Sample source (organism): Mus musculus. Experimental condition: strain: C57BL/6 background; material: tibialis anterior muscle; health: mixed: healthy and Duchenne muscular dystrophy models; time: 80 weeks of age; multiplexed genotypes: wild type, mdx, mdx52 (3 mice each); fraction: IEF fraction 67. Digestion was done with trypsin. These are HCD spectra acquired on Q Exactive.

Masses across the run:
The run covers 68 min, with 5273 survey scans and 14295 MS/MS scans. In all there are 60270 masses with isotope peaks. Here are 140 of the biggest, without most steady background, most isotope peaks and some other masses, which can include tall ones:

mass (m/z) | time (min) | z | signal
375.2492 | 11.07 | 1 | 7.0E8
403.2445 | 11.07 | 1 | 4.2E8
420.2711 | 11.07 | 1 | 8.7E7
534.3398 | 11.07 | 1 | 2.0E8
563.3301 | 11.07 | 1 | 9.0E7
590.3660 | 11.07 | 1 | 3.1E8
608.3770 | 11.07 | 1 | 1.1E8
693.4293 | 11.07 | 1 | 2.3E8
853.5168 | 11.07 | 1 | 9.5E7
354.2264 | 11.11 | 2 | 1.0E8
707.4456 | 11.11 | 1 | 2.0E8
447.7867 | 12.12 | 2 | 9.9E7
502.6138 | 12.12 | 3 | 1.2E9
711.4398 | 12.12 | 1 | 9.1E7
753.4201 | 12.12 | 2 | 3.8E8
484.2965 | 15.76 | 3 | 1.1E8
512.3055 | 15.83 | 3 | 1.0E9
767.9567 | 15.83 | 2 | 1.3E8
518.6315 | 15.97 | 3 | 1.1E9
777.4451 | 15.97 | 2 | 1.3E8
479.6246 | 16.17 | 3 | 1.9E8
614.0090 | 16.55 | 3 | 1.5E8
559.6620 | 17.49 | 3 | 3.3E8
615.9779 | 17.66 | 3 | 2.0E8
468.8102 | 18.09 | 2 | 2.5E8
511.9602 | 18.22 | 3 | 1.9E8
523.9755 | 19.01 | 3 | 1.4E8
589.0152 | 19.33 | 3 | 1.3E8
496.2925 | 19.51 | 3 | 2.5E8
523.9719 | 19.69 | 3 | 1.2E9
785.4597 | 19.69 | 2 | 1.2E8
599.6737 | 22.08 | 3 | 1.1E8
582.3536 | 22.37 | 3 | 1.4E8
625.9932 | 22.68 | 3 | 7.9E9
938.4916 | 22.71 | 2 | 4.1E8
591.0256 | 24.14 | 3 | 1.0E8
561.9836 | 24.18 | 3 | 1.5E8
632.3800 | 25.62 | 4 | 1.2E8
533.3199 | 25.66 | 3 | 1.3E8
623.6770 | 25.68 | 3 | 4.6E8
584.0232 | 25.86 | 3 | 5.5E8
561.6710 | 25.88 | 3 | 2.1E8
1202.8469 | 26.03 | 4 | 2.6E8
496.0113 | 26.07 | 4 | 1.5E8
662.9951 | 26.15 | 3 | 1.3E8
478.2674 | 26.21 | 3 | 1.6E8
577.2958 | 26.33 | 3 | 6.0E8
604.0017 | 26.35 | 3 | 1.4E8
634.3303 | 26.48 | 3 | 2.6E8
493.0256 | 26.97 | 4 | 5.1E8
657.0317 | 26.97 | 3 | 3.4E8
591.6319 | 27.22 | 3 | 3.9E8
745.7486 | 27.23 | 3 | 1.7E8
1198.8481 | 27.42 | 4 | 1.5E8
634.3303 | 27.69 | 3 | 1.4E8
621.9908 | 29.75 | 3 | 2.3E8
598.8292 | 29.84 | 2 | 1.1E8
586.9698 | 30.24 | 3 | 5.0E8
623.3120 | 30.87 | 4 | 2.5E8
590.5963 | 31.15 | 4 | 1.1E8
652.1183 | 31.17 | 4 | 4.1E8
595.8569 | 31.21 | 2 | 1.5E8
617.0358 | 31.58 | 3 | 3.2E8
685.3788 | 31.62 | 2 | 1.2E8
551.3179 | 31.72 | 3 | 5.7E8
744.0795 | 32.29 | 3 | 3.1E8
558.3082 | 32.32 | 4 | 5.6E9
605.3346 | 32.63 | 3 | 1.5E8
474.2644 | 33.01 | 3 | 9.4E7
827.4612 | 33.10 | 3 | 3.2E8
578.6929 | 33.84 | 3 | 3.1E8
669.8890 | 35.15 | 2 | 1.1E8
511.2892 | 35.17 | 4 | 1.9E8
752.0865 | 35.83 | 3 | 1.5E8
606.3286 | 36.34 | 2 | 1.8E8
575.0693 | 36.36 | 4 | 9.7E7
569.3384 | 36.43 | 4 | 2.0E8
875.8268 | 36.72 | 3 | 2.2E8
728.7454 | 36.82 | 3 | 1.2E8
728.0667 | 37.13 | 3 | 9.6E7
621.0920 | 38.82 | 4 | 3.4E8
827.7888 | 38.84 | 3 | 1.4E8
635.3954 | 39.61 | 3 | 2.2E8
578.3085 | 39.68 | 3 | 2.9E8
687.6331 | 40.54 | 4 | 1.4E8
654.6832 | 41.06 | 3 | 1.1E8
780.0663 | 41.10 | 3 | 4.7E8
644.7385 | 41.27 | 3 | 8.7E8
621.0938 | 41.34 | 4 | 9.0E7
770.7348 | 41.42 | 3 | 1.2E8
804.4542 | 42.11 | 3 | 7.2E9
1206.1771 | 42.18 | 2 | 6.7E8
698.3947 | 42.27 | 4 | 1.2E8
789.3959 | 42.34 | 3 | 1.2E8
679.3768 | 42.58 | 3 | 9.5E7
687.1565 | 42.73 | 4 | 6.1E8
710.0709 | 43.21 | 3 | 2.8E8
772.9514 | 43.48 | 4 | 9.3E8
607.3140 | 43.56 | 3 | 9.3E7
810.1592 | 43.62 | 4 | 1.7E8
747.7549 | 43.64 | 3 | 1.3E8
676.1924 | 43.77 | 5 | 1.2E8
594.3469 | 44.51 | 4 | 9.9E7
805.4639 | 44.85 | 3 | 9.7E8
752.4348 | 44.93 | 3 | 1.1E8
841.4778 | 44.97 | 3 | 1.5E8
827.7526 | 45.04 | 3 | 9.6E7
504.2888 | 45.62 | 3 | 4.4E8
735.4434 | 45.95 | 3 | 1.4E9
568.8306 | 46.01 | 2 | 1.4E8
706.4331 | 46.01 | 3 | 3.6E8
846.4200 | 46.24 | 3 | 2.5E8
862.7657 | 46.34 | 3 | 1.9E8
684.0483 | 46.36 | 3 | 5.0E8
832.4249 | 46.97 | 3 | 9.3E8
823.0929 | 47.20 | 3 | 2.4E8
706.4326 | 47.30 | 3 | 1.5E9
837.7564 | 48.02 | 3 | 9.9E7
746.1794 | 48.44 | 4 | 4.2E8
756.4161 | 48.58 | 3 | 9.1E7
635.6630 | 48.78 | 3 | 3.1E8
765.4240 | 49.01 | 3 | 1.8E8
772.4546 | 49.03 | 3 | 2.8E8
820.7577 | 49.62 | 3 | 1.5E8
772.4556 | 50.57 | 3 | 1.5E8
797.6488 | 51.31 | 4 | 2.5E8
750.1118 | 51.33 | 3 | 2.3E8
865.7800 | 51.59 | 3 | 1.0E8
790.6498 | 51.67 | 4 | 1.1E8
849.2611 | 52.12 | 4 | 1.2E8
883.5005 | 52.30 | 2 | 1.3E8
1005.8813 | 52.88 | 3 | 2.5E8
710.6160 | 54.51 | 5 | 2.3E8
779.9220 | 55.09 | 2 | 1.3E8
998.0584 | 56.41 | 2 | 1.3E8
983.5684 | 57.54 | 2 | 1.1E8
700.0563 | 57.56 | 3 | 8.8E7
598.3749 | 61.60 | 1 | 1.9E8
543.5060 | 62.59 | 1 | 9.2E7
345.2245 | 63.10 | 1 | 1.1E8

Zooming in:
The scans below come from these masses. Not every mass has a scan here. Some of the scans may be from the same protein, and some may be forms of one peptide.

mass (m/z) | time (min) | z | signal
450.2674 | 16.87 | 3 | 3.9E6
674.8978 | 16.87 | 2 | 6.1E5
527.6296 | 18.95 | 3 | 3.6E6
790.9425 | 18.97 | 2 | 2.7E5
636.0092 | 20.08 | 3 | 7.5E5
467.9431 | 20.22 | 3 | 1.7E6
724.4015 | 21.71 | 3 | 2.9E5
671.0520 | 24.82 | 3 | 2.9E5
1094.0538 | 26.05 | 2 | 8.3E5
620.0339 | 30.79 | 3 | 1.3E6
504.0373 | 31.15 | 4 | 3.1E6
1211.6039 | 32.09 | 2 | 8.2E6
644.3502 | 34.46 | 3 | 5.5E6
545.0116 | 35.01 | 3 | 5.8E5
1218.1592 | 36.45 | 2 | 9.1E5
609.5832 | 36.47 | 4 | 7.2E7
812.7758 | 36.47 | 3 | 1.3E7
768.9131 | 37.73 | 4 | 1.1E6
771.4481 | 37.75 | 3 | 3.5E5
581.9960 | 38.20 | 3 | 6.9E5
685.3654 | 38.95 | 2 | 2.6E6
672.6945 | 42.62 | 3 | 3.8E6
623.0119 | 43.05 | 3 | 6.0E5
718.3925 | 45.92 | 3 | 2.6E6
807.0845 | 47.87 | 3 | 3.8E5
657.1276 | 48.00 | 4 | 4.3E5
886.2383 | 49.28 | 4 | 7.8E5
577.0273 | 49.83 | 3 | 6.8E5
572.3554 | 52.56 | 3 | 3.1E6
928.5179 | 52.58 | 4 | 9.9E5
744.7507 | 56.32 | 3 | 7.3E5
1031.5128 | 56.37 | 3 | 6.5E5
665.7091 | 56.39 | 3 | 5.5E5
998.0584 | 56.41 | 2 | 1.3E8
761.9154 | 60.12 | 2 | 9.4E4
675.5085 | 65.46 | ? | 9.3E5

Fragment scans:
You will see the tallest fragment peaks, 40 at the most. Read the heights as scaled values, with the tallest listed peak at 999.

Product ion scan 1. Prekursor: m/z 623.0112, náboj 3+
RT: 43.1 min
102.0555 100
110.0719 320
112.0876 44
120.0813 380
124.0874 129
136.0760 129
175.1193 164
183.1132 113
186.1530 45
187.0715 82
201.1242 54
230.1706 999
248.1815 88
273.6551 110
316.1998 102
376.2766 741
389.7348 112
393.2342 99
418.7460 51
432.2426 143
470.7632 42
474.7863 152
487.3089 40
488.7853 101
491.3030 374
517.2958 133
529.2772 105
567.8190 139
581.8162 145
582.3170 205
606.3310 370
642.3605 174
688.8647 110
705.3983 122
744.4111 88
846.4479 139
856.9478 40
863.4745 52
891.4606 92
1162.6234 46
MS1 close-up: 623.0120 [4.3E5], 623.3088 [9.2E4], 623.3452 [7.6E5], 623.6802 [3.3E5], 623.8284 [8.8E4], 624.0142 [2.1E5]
Call: [TMT6plex]-RC[Carbamidomethyl]LFGLGEVDDK[TMT6plex]
Confidence: 0.99
Fragment assignments: 102.0555: immonium E, 112.0876: immonium R-NH3, 120.0813: immonium F, 187.0715: int(GE), 230.1706: whole tag, 273.6551: b2^2+, 376.2766: y1, 432.2426: b5^2+, 488.7853: b6^2+, 491.3030: y2, 517.2958: b7^2+, 529.2772: b2-NH3, 581.8162: b8^2+, 582.3170: b8^2+ M+1, 606.3310: y3, 642.3605: b3-NH3, 688.8647: b10^2+, 705.3983: y4, 846.4479: b5-NH3, 863.4745: b5, 891.4606: y6, 1162.6234: b8

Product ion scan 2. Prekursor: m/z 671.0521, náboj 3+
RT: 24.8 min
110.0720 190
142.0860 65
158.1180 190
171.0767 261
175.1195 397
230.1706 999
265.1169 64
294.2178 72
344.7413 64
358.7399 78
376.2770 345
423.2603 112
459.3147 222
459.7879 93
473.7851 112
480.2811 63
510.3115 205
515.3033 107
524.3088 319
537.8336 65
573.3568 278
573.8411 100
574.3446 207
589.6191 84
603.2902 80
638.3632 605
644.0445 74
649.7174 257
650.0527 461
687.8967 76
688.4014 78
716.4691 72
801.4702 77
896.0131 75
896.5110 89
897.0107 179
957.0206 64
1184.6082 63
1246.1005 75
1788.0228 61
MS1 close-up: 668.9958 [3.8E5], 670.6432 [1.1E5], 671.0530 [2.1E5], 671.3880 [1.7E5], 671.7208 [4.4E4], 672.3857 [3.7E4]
Call: [TMT6plex]-K[TMT6plex]EETTVEVNM[Oxidation]K[TMT6plex]
Confidence: 0.99
Fragment assignments: 230.1706: whole tag, 294.2178: b1^2+, 358.7399: b2^2+, 376.2770: y1, 423.2603: b3^2+, 459.3147: y2-CH4SO, 473.7851: b4^2+, 515.3033: b5-H2O^2+, 524.3088: b5^2+, 573.3568: y3-CH4SO, 573.8411: b6^2+, 638.3632: b7^2+, 649.7174: parent-CH4SO^3+, 650.0527: parent-CH4SO^3+ M+1, 687.8967: b8^2+, 688.4014: b8^2+ M+1, 716.4691: b2, 801.4702: y5-CH4SO

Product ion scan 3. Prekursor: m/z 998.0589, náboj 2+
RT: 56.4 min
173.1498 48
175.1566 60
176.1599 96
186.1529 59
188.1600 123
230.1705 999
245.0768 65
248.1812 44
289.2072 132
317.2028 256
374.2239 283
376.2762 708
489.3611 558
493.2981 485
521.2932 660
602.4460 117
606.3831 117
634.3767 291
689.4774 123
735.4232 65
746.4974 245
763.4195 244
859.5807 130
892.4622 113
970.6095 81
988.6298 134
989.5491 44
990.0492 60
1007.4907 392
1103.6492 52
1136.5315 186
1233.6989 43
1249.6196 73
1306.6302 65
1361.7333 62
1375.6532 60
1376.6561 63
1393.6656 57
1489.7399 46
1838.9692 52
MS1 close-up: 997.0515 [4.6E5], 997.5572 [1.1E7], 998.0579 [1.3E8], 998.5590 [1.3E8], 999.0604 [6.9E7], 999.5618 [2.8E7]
Call: [TMT6plex]-SGFIEEDELGSILK[TMT6plex]
Confidence: 0.99
Fragment assignments: 230.1705: whole tag, 245.0768: int(ED), 289.2072: a1, 317.2028: b1, 374.2239: b2, 376.2762: y1, 489.3611: y2, 493.2981: a3, 521.2932: b3, 602.4460: y3, 606.3831: a4, 634.3767: b4, 689.4774: y4, 735.4232: a5, 746.4974: y5, 763.4195: b5, 859.5807: y6, 892.4622: b6, 970.6095: y7-H2O, 988.6298: y7, 989.5491: parent-NH3^2+, 990.0492: parent-NH3^2+ M+1, 1007.4907: b7, 1103.6492: y8, 1136.5315: b8, 1249.6196: b9, 1306.6302: b10, 1361.7333: y10, 1375.6532: b11-H2O, 1376.6561: b11-H2O M+1, 1393.6656: b11

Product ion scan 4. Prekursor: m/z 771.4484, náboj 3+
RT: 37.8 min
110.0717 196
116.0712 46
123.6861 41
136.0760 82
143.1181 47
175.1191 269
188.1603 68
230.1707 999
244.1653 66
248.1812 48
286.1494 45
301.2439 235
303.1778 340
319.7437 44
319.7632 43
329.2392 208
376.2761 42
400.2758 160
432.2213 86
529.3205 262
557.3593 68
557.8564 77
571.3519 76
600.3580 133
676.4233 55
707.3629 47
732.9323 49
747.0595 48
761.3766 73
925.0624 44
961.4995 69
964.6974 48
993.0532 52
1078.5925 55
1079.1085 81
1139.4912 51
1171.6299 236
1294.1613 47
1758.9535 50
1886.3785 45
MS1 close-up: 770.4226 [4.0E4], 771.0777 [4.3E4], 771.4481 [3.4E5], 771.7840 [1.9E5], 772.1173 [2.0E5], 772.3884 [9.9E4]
Call: [TMT6plex]-VAEAPSK[TMT6plex]PITVTVEEQR
Confidence: 0.99
Fragment assignments: 175.1191: y1, 230.1707: whole tag, 286.1494: y2-NH3, 301.2439: a1, 303.1778: y2, 329.2392: b1, 400.2758: b2, 432.2213: y3, 529.3205: b3, 571.3519: b7^2+, 600.3580: b4, 676.4233: b9^2+, 761.3766: y6, 961.4995: y8, 1171.6299: y10

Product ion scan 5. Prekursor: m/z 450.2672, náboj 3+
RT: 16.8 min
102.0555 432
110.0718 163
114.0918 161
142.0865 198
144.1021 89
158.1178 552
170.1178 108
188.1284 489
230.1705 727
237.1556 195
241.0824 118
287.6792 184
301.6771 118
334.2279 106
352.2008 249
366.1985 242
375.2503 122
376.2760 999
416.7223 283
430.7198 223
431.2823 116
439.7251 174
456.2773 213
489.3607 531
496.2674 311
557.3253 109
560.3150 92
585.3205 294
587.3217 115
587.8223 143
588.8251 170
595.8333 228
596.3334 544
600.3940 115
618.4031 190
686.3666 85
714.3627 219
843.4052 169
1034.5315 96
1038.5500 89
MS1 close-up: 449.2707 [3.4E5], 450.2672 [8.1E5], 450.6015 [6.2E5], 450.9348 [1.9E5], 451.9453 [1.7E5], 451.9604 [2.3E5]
Call: [TMT6plex]-SREEELK[TMT6plex]
Confidence: 0.99
Fragment assignments: 102.0555: immonium E, 230.1705: whole tag, 237.1556: b2^2+, 301.6771: b3^2+, 366.1985: b4^2+, 376.2760: y1, 430.7198: b5^2+, 456.2773: b2-NH3, 489.3607: y2, 585.3205: b3-NH3, 600.3940: y3-H2O, 618.4031: y3, 714.3627: b4-NH3, 843.4052: b5-NH3

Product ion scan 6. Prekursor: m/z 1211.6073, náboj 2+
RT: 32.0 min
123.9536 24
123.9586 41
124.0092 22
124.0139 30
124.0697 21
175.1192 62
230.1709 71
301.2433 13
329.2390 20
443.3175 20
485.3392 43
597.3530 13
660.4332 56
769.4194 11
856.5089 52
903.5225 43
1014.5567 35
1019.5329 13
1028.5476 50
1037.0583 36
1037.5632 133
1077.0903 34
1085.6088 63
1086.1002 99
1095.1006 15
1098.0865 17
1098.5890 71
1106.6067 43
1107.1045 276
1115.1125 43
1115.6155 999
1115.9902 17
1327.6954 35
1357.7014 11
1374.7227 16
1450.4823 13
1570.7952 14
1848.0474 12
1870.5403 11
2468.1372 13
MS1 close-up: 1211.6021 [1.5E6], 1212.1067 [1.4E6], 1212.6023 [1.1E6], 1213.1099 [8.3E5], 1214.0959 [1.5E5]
Call: unidentified

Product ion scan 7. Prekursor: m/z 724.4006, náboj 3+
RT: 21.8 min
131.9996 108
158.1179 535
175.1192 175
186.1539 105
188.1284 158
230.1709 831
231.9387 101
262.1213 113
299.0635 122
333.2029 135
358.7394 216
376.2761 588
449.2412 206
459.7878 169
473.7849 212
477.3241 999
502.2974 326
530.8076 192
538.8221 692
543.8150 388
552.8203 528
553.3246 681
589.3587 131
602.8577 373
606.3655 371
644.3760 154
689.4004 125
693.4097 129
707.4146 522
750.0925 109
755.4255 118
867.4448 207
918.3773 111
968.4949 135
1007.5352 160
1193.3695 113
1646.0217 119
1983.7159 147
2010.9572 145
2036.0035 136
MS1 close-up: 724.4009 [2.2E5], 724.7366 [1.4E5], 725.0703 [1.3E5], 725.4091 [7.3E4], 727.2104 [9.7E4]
Call: [TMT6plex]-K[TMT6plex]ETEGTVTC[Carbamidomethyl]TETK[TMT6plex]
Confidence: 0.99
Fragment assignments: 230.1709: whole tag, 358.7394: b2^2+, 376.2761: y1, 473.7849: b4^2+, 477.3241: y2, 502.2974: b5^2+, 543.8150: b6-H2O^2+, 552.8203: b6^2+, 553.3246: b6^2+ M+1, 606.3655: y3, 689.4004: y4-H2O, 707.4146: y4, 867.4448: y5, 968.4949: y6

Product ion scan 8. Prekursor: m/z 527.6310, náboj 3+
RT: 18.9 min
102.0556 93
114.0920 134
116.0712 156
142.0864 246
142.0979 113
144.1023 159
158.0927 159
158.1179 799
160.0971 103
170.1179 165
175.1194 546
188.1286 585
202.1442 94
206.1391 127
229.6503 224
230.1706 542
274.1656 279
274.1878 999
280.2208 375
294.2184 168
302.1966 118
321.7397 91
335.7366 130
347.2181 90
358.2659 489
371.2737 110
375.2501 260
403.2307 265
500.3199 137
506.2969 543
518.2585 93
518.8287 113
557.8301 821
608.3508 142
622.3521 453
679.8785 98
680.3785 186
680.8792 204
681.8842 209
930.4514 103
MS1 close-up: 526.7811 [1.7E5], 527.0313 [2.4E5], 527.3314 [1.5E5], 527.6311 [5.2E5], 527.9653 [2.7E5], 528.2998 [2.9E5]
Call: [TMT6plex]-K[TMT6plex]M[Oxidation]VTEDEVR
Confidence: 0.99
Fragment assignments: 102.0556: immonium E, 158.0927: y1-NH3, 175.1194: y1, 230.1706: whole tag, 274.1878: y2, 294.2184: b1^2+, 403.2307: y3, 506.2969: parent-CH4SO^3+, 518.2585: y4, 930.4514: y8-CH4SO

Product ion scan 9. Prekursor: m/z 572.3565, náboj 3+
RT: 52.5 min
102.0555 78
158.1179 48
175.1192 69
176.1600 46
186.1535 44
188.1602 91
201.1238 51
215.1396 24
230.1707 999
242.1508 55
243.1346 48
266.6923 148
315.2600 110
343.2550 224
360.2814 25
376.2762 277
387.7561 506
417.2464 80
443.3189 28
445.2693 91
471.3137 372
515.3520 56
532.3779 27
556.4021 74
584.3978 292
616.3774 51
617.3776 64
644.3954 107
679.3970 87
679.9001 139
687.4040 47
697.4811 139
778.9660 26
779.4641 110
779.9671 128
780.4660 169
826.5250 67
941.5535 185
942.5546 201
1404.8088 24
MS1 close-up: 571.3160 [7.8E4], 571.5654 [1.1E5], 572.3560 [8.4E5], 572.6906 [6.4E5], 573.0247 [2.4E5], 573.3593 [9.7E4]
Call: [TMT6plex]-LQLLEDLERK[TMT6plex]
Confidence: 0.99
Fragment assignments: 102.0555: immonium E, 215.1396: int(LE-CO), 230.1707: whole tag, 242.1508: int(QL), 243.1346: int(LE), 266.6923: y2^2+, 315.2600: a1, 343.2550: b1, 376.2762: y1, 387.7561: y4^2+, 443.3189: a2, 445.2693: y5^2+, 471.3137: b2, 515.3520: y2-NH3, 532.3779: y2, 556.4021: a3, 584.3978: b3, 644.3954: y3-NH3, 697.4811: b4, 826.5250: b5, 941.5535: b6, 942.5546: b6 M+1

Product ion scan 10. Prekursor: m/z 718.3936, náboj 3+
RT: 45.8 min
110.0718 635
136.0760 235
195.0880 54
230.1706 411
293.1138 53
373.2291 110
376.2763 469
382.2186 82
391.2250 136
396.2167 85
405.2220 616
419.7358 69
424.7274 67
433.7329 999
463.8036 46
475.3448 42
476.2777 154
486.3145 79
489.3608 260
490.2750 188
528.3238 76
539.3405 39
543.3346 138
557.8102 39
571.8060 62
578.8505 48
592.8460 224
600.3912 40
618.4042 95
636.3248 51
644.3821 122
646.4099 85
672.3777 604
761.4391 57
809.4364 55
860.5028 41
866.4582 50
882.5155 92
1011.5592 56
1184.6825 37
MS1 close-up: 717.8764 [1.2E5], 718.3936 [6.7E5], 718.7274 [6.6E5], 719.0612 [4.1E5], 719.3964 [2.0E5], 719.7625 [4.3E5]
Call: [TMT6plex]-E[Methyl]LGEHGLYEYTELK[TMT6plex]
Confidence: 0.90
Fragment assignments: 110.0718: immonium H, 136.0760: immonium Y, 195.0880: int(HG), 230.1706: whole tag, 293.1138: int(YE), 373.2291: b1, 376.2763: y1, 396.2167: b5-H2O^2+, 405.2220: b5^2+, 424.7274: b6-H2O^2+, 433.7329: b6^2+, 486.3145: b2, 489.3608: y2, 490.2750: b7^2+, 543.3346: b3, 571.8060: b8^2+, 600.3912: y3-H2O, 618.4042: y3, 636.3248: b9^2+, 644.3821: a4, 672.3777: b4, 809.4364: b5, 866.4582: b6, 882.5155: y5, 1011.5592: y6

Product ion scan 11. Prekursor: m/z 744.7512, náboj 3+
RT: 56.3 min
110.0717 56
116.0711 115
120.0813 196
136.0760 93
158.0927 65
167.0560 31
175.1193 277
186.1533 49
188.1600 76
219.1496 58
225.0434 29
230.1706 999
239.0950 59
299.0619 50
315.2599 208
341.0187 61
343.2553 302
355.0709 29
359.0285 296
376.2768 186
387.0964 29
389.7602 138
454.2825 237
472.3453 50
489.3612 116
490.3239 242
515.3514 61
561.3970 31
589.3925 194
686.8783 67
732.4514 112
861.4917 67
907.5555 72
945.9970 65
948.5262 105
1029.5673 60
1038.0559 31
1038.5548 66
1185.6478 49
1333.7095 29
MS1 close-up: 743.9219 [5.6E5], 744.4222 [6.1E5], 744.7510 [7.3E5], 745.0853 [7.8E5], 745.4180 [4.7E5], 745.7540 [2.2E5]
Call: [TMT6plex]-IFVE[Methyl]ESVYDEFVK[TMT6plex]R
Confidence: 0.85
Competing matches: something unlisted (0.15)
Fragment assignments: 120.0813: immonium F, 136.0760: immonium Y, 158.0927: y1-NH3, 175.1193: y1, 230.1706: whole tag, 315.2599: a1, 343.2553: b1, 389.7602: y4^2+, 454.2825: y5^2+, 490.3239: b2, 515.3514: y2-NH3, 561.3970: a3, 589.3925: b3, 732.4514: b4, 861.4917: b5, 907.5555: y5, 948.5262: b6, 1029.5673: b13^2+, 1185.6478: y7

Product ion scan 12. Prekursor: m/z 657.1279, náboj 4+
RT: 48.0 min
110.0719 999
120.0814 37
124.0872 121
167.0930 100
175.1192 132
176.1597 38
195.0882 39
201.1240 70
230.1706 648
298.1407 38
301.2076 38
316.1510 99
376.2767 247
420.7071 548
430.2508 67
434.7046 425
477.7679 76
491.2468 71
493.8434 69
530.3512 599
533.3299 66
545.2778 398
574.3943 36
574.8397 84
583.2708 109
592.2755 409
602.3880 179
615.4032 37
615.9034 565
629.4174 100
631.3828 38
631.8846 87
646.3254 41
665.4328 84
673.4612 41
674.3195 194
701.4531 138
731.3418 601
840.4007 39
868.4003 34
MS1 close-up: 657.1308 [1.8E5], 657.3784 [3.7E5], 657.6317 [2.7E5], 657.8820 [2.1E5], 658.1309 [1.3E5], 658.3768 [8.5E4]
Call: [TMT6plex]-AQ[Deamidated]DEGHLSDIVPFK[TMT6plex]VPGK[TMT6plex]
Confidence: 0.99
Fragment assignments: 110.0719: immonium H, 120.0814: immonium F, 167.0930: int(GH-CO), 195.0882: int(GH), 201.1240: int(LS), 230.1706: whole tag, 298.1407: int(LSD-H2O), 301.2076: b1, 316.1510: int(LSD), 376.2767: y1, 430.2508: b2, 434.7046: b6^2+, 491.2468: b7^2+, 493.8434: y5^2+, 530.3512: y3, 545.2778: b3, 583.2708: b9-H2O^2+, 592.2755: b9^2+, 602.3880: int(PFK[TMT6plex]), 615.9034: y7^2+, 629.4174: y4, 646.3254: a4, 665.4328: y8^2+, 674.3195: b4, 701.4531: int(VPFK[TMT6plex]), 731.3418: b5, 840.4007: a6, 868.4003: b6

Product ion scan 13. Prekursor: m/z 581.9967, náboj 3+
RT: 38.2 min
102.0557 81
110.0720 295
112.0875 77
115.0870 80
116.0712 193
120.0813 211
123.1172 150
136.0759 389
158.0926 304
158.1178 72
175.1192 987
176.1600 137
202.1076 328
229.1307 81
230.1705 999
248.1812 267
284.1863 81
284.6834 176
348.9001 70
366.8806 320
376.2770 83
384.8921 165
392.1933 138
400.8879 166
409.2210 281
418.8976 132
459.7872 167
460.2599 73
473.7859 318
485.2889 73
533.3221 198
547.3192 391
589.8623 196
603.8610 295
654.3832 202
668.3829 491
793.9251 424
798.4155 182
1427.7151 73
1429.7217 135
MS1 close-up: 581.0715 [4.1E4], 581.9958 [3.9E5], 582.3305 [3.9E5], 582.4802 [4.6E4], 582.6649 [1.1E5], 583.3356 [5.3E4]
Call: [TMT6plex]-TEK[TMT6plex]EFLEYAR
Confidence: 0.99
Fragment assignments: 102.0557: immonium E, 112.0875: immonium R-NH3, 120.0813: immonium F, 136.0759: immonium Y, 158.0926: y1-NH3, 175.1192: y1, 229.1307: y2-NH3, 230.1705: whole tag, 392.1933: y3-NH3, 409.2210: y3, 460.2599: b2, 473.7859: b4^2+, 547.3192: b5^2+, 603.8610: b6^2+, 668.3829: b7^2+, 798.4155: y6

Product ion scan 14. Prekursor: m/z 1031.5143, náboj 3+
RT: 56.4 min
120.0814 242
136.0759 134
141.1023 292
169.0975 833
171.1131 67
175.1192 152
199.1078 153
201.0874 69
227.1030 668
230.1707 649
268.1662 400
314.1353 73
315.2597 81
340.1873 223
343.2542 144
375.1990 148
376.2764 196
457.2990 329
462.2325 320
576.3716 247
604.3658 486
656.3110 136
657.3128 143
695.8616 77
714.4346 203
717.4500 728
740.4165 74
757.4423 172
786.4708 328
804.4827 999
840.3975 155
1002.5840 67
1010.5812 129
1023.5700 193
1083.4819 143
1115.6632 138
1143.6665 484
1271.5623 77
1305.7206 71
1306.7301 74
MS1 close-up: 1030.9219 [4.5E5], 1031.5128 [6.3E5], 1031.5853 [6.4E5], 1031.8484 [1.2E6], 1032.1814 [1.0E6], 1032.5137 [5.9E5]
Call: no peptide assigned

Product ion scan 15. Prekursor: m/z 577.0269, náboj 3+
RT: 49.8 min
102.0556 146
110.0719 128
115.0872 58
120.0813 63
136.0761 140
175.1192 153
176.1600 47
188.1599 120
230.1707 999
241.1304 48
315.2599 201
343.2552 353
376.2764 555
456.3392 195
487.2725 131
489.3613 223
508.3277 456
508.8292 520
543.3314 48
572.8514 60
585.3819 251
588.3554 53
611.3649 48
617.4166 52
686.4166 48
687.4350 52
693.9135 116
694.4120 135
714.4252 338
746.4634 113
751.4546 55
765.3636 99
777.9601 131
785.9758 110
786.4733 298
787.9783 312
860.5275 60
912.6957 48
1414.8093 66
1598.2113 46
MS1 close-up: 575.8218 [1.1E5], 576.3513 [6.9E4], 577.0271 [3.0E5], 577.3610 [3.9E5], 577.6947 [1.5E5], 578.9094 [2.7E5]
Call: [TMT6plex]-IIEELREQLK[TMT6plex]
Confidence: 0.99
Fragment assignments: 102.0556: immonium E, 230.1707: whole tag, 315.2599: a1, 343.2552: b1, 376.2764: y1, 456.3392: b2, 489.3613: y2, 508.3277: y6^2+, 508.8292: y6^2+ M+1, 572.8514: y7^2+, 585.3819: b3, 617.4166: y3, 693.9135: y9^2+, 694.4120: y9^2+ M+1, 714.4252: b4, 746.4634: y4

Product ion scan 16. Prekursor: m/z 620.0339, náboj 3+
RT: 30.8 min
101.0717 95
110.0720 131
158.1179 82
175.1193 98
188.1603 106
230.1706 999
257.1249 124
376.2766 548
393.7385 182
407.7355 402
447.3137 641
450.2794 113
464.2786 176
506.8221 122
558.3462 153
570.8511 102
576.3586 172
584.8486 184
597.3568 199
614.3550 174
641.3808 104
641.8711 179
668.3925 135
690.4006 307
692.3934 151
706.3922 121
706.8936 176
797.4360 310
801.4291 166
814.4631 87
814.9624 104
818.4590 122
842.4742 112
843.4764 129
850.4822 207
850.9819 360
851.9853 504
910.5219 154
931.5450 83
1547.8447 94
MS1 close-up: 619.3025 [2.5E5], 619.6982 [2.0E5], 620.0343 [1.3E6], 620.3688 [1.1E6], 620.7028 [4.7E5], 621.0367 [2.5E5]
Call: [TMT6plex]-RK[Succinyl]AELLQNEAK[TMT6plex]
Confidence: 0.90
Fragment assignments: 101.0717: immonium Q, 230.1706: whole tag, 376.2766: y1, 407.7355: b4^2+, 447.3137: y2, 464.2786: b5^2+, 558.3462: y3-H2O, 576.3586: y3, 584.8486: b7^2+, 597.3568: b2-NH3, 614.3550: parent-NH3^3+, 641.8711: b8^2+, 668.3925: b3-NH3, 690.4006: y4, 706.3922: b9^2+, 706.8936: b9^2+ M+1, 797.4360: b4-NH3, 801.4291: y5-NH3, 814.4631: b4, 818.4590: y5, 910.5219: b5-NH3, 931.5450: y6

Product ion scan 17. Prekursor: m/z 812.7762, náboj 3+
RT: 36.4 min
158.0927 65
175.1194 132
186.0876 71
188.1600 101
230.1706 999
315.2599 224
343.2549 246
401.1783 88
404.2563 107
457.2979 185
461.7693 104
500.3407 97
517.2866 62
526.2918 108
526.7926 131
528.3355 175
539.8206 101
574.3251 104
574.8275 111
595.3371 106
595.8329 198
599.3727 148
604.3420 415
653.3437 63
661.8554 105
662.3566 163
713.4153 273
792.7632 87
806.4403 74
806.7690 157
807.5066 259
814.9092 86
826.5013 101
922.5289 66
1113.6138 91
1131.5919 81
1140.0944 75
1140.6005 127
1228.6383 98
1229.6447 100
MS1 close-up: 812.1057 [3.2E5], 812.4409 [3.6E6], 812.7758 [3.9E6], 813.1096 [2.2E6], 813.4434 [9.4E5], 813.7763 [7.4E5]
Call: [TMT6plex]-INAANIATDDERDK[TMT6plex]FAGR with an M+1 precursor
Confidence: 0.99
Fragment assignments: 158.0927: y1-NH3, 175.1194: y1, 186.0876: int(NA), 230.1706: whole tag, 315.2599: a1, 343.2549: b1, 401.1783: int(DER), 404.2563: y5^2+, 457.2979: b2, 461.7693: y6^2+, 500.3407: a3, 528.3355: b3, 539.8206: y7^2+, 595.3371: y8-H2O^2+, 595.8329: y8-NH3^2+, 599.3727: b4, 604.3420: y8^2+, 653.3437: y9-NH3^2+, 661.8554: y9^2+, 662.3566: y9^2+ M+1, 713.4153: b5, 806.4403: parent-H2O^3+, 806.7690: parent-NH3^3+, 807.5066: y5, 814.9092: b13^2+, 826.5013: b6, 922.5289: y6, 1113.6138: b9, 1228.6383: b10, 1229.6447: b10 M+1

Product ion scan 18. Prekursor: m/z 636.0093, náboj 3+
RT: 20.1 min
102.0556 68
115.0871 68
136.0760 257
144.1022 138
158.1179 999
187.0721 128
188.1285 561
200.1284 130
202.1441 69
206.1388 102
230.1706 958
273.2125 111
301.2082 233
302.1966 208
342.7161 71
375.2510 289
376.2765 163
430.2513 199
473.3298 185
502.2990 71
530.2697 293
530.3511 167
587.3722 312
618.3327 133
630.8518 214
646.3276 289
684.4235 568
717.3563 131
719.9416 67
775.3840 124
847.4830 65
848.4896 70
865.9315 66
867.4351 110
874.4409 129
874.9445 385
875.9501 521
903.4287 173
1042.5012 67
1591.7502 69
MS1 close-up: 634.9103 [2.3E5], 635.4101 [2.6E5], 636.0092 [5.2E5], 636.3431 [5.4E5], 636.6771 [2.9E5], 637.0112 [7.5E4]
Call: [TMT6plex]-AESEAGERYPGGPK[TMT6plex]
Confidence: 0.99
Fragment assignments: 102.0556: immonium E, 136.0760: immonium Y, 230.1706: whole tag, 273.2125: a1, 301.2082: b1, 342.7161: y5^2+, 376.2765: y1, 430.2513: b2, 473.3298: y2, 502.2990: y7^2+, 530.2697: b8^2+, 530.3511: y3, 587.3722: y4, 618.3327: a4, 630.8518: y10^2+, 646.3276: b4, 684.4235: y5, 717.3563: b5, 847.4830: y6, 848.4896: y6 M+1, 903.4287: b7, 1042.5012: b8-NH3

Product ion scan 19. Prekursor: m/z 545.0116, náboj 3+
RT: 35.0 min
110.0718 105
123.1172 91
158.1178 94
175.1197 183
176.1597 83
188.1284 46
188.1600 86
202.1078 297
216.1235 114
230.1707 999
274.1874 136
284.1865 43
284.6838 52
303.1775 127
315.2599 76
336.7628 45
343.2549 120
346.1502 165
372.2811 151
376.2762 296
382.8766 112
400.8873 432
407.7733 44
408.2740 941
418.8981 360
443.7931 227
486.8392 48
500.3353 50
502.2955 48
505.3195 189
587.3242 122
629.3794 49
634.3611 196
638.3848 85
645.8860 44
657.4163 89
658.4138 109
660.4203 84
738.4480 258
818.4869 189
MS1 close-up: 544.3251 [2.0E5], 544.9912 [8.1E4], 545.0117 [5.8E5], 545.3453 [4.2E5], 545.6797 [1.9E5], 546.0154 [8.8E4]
Call: [TMT6plex]-LK[TMT6plex]DAIEEK[TMT6plex]
Confidence: 0.99
Fragment assignments: 230.1707: whole tag, 315.2599: a1, 343.2549: b1, 376.2762: y1, 408.2740: b3^2+, 443.7931: b4^2+, 500.3353: b5^2+, 505.3195: y2, 629.3794: b7^2+, 634.3611: y3, 645.8860: y7^2+, 657.4163: int(K[TMT6plex]DAI), 818.4869: y5

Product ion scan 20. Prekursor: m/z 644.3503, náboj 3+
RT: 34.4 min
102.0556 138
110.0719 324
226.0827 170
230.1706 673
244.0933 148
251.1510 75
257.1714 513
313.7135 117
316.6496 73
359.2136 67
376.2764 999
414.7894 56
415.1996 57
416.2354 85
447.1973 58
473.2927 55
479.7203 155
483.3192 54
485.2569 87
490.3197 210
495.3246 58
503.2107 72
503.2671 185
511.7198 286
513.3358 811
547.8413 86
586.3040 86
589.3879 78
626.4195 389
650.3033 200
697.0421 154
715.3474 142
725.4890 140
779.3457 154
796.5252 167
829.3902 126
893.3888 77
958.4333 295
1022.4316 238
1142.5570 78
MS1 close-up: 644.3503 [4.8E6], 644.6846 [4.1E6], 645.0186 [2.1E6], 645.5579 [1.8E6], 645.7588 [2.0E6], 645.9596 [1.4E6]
Call: [TMT6plex]-EGSM[Oxidation]ENEIAVLHK[TMT6plex]
Confidence: 0.99
Fragment assignments: 102.0556: immonium E, 110.0719: immonium H, 226.0827: int(EN-H2O), 230.1706: whole tag, 244.0933: int(EN), 251.1510: int(LH), 257.1714: y2^2+, 313.7135: y3^2+, 359.2136: b1, 376.2764: y1, 416.2354: b2, 485.2569: b3-H2O, 495.3246: y2-H2O, 503.2671: b3, 513.3358: y2, 586.3040: b4-CH4SO, 626.4195: y3, 650.3033: b4, 715.3474: b5-CH4SO, 725.4890: y4, 779.3457: b5, 796.5252: y5, 829.3902: b6-CH4SO, 893.3888: b6, 958.4333: b7-CH4SO, 1022.4316: b7, 1142.5570: b9-CH4SO

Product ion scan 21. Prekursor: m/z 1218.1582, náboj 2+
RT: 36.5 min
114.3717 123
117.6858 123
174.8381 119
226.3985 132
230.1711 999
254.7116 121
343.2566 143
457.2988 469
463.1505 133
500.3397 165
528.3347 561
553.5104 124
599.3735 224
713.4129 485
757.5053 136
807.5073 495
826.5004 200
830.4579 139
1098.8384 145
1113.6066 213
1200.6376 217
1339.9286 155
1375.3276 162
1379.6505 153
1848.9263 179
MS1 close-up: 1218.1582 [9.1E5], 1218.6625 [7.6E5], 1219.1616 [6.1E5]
Call: [TMT6plex]-INAANIATDDERDK[TMT6plex]FAGR
Confidence: 0.90
Fragment assignments: 230.1711: whole tag, 343.2566: b1, 457.2988: b2, 500.3397: a3, 528.3347: b3, 599.3735: b4, 713.4129: b5, 807.5073: y5, 826.5004: b6, 1113.6066: b9

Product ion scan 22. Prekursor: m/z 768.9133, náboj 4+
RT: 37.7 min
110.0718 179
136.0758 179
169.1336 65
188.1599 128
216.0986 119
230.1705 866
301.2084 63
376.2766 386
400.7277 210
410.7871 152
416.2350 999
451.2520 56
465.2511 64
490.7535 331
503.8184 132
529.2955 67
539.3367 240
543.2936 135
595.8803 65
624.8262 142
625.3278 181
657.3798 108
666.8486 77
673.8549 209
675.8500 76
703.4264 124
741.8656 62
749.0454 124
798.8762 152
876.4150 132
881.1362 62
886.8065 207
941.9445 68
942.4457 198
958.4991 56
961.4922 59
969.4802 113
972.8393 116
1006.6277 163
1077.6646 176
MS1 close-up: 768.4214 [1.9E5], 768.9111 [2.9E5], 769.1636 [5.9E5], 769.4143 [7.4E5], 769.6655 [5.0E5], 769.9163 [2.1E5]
Call: [TMT6plex]-ADLRDEGVYTC[Carbamidomethyl]SATNLAGESK[TMT6plex]K[TMT6plex]
Confidence: 0.99
Fragment assignments: 136.0758: immonium Y, 216.0986: int(TN), 230.1705: whole tag, 301.2084: b1, 376.2766: y1, 400.7277: b5^2+, 410.7871: y3^2+, 416.2350: b2, 465.2511: b6^2+, 503.8184: y5^2+, 539.3367: y6^2+, 543.2936: b8^2+, 595.8803: y7^2+, 624.8262: b9^2+, 625.3278: b9^2+ M+1, 703.4264: y9^2+, 798.8762: b12^2+, 876.4150: b14-NH3^2+, 941.9445: b15^2+, 969.4802: b7-NH3, 1006.6277: y5, 1077.6646: y6

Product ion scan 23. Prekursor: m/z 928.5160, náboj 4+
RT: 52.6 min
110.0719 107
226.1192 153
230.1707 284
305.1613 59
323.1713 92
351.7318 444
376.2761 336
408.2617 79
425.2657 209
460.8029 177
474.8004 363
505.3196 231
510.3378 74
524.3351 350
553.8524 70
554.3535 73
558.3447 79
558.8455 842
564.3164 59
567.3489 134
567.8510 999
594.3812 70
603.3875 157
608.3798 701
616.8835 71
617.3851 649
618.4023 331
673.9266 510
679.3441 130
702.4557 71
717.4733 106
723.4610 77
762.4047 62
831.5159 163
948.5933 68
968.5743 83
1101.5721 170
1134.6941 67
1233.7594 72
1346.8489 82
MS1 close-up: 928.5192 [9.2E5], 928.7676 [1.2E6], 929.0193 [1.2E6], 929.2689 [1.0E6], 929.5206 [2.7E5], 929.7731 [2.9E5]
Call: [TMT6plex]-K[TMT6plex]DFVVSVLVPPQIQDSGM[Oxidation]AQEHNVLEK[TMT6plex]
Confidence: 0.99
Fragment assignments: 110.0719: immonium H, 226.1192: int(PQ), 230.1707: whole tag, 323.1713: int(PPQ), 351.7318: b2^2+, 376.2761: y1, 425.2657: b3^2+, 474.8004: b4^2+, 505.3196: y2, 524.3351: b5^2+, 558.8455: b6-H2O^2+, 564.3164: int(PPQIQ), 567.8510: b6^2+, 608.3798: b7-H2O^2+, 617.3851: b7^2+, 618.4023: y3, 673.9266: b8^2+, 679.3441: int(PPQIQD), 702.4557: b2, 717.4733: y4, 723.4610: b9^2+, 831.5159: y5, 948.5933: b4, 968.5743: y6, 1134.6941: b6, 1233.7594: b7, 1346.8489: b8

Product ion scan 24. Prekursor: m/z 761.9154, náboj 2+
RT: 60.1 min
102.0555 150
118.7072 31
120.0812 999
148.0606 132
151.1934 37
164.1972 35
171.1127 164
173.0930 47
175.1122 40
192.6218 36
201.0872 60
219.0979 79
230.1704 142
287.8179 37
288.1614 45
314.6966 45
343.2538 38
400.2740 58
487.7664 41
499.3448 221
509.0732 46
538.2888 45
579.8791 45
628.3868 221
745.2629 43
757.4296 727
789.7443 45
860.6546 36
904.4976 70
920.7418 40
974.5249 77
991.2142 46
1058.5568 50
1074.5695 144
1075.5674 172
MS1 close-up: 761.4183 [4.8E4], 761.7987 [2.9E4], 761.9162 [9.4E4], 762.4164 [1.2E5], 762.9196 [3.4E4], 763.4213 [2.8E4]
Call: [TMT6plex]-IGVEEFSTLVAE
Confidence: 0.99
Fragment assignments: 102.0555: immonium E, 120.0812: immonium F, 148.0606: y1, 171.1127: int(VA), 201.0872: y2-H2O, 219.0979: y2, 230.1704: whole tag, 343.2538: b1, 400.2740: b2, 499.3448: b3, 628.3868: b4, 757.4296: b5, 904.4976: b6, 1074.5695: b8-H2O, 1075.5674: b8-H2O M+1

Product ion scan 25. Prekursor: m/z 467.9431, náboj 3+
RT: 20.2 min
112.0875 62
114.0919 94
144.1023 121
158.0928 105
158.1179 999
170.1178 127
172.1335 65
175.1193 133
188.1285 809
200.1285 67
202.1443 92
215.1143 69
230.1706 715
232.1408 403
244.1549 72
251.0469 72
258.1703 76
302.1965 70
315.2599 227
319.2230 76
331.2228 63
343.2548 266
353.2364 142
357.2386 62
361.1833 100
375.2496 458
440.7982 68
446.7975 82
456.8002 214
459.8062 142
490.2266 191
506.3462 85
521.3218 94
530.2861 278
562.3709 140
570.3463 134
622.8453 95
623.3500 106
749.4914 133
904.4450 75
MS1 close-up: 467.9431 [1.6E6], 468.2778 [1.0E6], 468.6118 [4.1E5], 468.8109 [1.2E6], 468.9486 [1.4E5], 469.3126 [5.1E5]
Call: [TMT6plex]-IPK[TMT6plex]DEEGR
Confidence: 0.99
Fragment assignments: 112.0875: immonium R-NH3, 158.0928: y1-NH3, 175.1193: y1, 215.1143: y2-NH3, 230.1706: whole tag, 232.1408: y2, 315.2599: a1, 343.2548: b1, 361.1833: y3, 456.8002: b4^2+, 490.2266: y4, 521.3218: b5^2+, 530.2861: y7^2+, 570.3463: int(PK[TMT6plex]D)

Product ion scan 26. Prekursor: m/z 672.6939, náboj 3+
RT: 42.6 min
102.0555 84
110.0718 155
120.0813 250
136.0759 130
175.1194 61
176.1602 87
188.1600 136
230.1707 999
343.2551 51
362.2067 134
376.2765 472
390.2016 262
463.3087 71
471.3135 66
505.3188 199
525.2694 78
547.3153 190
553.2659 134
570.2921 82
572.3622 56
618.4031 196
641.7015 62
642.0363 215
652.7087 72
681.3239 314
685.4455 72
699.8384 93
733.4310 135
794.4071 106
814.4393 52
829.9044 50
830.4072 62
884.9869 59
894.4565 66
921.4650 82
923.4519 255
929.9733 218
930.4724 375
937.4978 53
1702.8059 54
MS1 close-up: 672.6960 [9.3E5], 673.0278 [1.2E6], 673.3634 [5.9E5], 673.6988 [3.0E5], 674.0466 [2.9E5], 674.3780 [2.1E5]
Call: [TMT6plex]-C[Carbamidomethyl]YQLEFGRDLEK[TMT6plex]
Confidence: 0.99
Fragment assignments: 102.0555: immonium E, 120.0813: immonium F, 136.0759: immonium Y, 230.1707: whole tag, 362.2067: a1, 376.2765: y1, 390.2016: b1, 505.3188: y2, 525.2694: a2, 547.3153: y7^2+, 553.2659: b2, 618.4031: y3, 681.3239: b3, 699.8384: b9^2+, 733.4310: y4, 794.4071: b4, 923.4519: b5

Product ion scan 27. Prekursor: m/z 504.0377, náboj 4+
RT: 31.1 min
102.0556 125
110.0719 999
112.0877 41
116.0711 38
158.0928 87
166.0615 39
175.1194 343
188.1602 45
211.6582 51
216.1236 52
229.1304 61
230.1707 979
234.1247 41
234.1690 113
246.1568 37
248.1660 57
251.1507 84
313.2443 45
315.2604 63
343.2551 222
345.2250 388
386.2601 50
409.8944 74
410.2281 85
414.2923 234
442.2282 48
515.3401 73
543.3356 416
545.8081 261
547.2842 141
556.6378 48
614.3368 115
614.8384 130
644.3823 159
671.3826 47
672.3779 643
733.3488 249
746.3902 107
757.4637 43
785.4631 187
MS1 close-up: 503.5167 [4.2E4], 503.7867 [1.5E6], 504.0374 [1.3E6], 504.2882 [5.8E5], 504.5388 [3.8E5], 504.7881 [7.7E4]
Call: [TMT6plex]-LAEELHK[TMT6plex]GESDVAR with an M+1 precursor
Confidence: 0.99
Fragment assignments: 102.0556: immonium E, 110.0719: immonium H, 112.0877: immonium R-NH3, 158.0928: y1-NH3, 175.1194: y1, 229.1304: y2-NH3, 230.1707: whole tag, 246.1568: y2, 251.1507: int(LH), 315.2604: a1, 343.2551: b1, 345.2250: y3, 409.8944: y9^3+, 410.2281: y9^3+ M+1, 414.2923: b2, 515.3401: a3, 543.3356: b3, 545.8081: y8^2+, 547.2842: y5, 556.6378: b11^3+, 614.3368: y9^2+, 614.8384: y9^2+ M+1, 644.3823: a4, 671.3826: parent^3+, 672.3779: b4, 733.3488: y7, 757.4637: a5, 785.4631: b5

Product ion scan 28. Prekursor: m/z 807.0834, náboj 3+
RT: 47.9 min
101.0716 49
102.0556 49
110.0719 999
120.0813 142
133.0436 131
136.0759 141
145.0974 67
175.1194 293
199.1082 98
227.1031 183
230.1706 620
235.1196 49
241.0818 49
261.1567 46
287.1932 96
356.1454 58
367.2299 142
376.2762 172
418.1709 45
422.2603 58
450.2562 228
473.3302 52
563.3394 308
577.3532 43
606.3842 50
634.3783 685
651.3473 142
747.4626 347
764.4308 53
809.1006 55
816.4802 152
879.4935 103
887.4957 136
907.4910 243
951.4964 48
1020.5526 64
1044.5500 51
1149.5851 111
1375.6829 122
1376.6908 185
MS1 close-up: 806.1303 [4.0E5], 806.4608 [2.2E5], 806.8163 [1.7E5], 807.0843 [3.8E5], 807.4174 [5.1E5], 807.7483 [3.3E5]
Call: [TMT6plex]-GYLAIC[Carbamidomethyl]HPEEQQLSFIER
Confidence: 0.99
Fragment assignments: 101.0716: immonium Q, 102.0556: immonium E, 110.0719: immonium H, 120.0813: immonium F, 133.0436: immonium C(cam), 136.0759: immonium Y, 175.1194: y1, 199.1082: int(PE-CO), 227.1031: int(PE), 230.1706: whole tag, 235.1196: int(HP), 287.1932: b1, 356.1454: int(PEE), 422.2603: a2, 450.2562: b2, 563.3394: b3, 606.3842: a4, 634.3783: b4, 651.3473: y5, 747.4626: b5, 764.4308: y6, 879.4935: a6, 907.4910: b6, 1020.5526: y8, 1044.5500: b7, 1149.5851: y9, 1375.6829: y11, 1376.6908: y11 M+1

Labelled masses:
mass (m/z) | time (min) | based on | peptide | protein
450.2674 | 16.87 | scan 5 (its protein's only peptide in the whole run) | [TMT6plex]-SREEELK[TMT6plex] | Mms19 (rests on one peptide)
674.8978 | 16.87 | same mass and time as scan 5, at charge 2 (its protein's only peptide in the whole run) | [TMT6plex]-SREEELK[TMT6plex] | Mms19 (rests on one peptide)
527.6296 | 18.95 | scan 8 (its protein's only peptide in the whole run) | [TMT6plex]-K[TMT6plex]M[Oxidation]VTEDEVR | Mrpl39 (rests on one peptide)
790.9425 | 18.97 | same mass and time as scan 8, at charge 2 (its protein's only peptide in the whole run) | [TMT6plex]-K[TMT6plex]M[Oxidation]VTEDEVR | Mrpl39 (rests on one peptide)
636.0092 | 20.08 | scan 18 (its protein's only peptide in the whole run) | [TMT6plex]-AESEAGERYPGGPK[TMT6plex] | Sorbs1 (rests on one peptide)
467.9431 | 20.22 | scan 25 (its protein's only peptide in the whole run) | [TMT6plex]-IPK[TMT6plex]DEEGR | Kif1b (rests on one peptide)
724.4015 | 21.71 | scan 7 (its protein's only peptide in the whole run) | [TMT6plex]-K[TMT6plex]ETEGTVTC[Carbamidomethyl]TETK[TMT6plex] | Bod1l (rests on one peptide)
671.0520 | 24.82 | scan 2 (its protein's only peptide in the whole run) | [TMT6plex]-K[TMT6plex]EETTVEVNM[Oxidation]K[TMT6plex] | Dhx29 (rests on one peptide)
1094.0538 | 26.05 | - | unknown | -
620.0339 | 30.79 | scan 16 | [TMT6plex]-RK[Succinyl]AELLQNEAK[TMT6plex] | Lamb1
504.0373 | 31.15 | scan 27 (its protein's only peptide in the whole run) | [TMT6plex]-LAEELHK[TMT6plex]GESDVAR with an M+1 precursor | Mms19 (rests on one peptide)
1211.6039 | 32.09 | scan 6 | unknown | -
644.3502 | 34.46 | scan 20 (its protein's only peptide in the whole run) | [TMT6plex]-EGSM[Oxidation]ENEIAVLHK[TMT6plex] | Camk1 (rests on one peptide)
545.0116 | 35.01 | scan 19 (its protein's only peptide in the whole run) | [TMT6plex]-LK[TMT6plex]DAIEEK[TMT6plex] | Myo1b (rests on one peptide)
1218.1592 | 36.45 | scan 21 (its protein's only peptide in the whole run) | [TMT6plex]-INAANIATDDERDK[TMT6plex]FAGR | Atp1b2 (rests on one peptide)
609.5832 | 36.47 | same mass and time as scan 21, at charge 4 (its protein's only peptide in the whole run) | [TMT6plex]-INAANIATDDERDK[TMT6plex]FAGR | Atp1b2 (rests on one peptide)
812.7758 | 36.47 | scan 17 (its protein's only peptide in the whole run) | [TMT6plex]-INAANIATDDERDK[TMT6plex]FAGR with an M+1 precursor | Atp1b2 (rests on one peptide)
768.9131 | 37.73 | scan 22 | [TMT6plex]-ADLRDEGVYTC[Carbamidomethyl]SATNLAGESK[TMT6plex]K[TMT6plex] | Hmcn2
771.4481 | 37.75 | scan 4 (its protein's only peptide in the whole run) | [TMT6plex]-VAEAPSK[TMT6plex]PITVTVEEQR | Hspg2 (rests on one peptide)
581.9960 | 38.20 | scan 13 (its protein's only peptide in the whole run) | [TMT6plex]-TEK[TMT6plex]EFLEYAR | Mrpl45 (rests on one peptide)
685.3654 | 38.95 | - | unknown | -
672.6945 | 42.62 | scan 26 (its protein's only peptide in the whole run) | [TMT6plex]-C[Carbamidomethyl]YQLEFGRDLEK[TMT6plex] | Anxa7 (rests on one peptide)
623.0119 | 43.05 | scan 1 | [TMT6plex]-RC[Carbamidomethyl]LFGLGEVDDK[TMT6plex] | Klhl41
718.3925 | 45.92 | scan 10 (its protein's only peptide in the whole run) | [TMT6plex]-E[Methyl]LGEHGLYEYTELK[TMT6plex] | Aldh1a1 (or a close relative) (rests on one peptide)
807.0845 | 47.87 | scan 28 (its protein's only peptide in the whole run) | [TMT6plex]-GYLAIC[Carbamidomethyl]HPEEQQLSFIER | Trrap (rests on one peptide)
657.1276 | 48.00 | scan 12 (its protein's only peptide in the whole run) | [TMT6plex]-AQ[Deamidated]DEGHLSDIVPFK[TMT6plex]VPGK[TMT6plex] | Hadhb (rests on one peptide)
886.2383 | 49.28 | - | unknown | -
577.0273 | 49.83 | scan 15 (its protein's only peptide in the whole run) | [TMT6plex]-IIEELREQLK[TMT6plex] | Uaca (rests on one peptide)
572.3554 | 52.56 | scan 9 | [TMT6plex]-LQLLEDLERK[TMT6plex] | Lamb1
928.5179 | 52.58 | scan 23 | [TMT6plex]-K[TMT6plex]DFVVSVLVPPQIQDSGM[Oxidation]AQEHNVLEK[TMT6plex] | Hmcn2
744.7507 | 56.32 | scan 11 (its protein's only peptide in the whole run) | [TMT6plex]-IFVE[Methyl]ESVYDEFVK[TMT6plex]R | Aldh1a1 (rests on one peptide)
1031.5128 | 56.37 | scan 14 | unknown | -
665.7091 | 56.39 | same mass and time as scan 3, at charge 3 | [TMT6plex]-SGFIEEDELGSILK[TMT6plex] | Pvalb
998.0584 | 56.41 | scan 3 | [TMT6plex]-SGFIEEDELGSILK[TMT6plex] | Pvalb
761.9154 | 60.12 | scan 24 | [TMT6plex]-IGVEEFSTLVAE | Pvalb
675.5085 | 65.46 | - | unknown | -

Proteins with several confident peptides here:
- Scans 3 and 24: 2 peptides of Parvalbumin alpha (Pvalb, P32848). These scans cover residues 56-69 and 98-109 of its 110 residues.
- Scans 5 and 27: 2 peptides of MMS19 nucleotide excision repair protein homolog (Mms19, Q9D071). These scans cover residues 162-168 and 530-543 of its 1031 residues.
- Scans 9 and 16: 2 peptides of Laminin subunit beta-1 (Lamb1, P02469). These scans cover residues 1717-1727 and 1737-1746 of its 1786 residues.
- Scans 10 and 11: 2 peptides of Aldehyde dehydrogenase 1A1 (Aldh1a1, P24549). These scans cover residues 309-322 and 477-490 of its 501 residues. 1 of the peptides could also come from a close relative.
- Scans 22 and 23: 2 peptides of Hemicentin-2 (Hmcn2, A2AJ76). These scans cover residues 1889-1910 and 3240-3266 of its 5100 residues.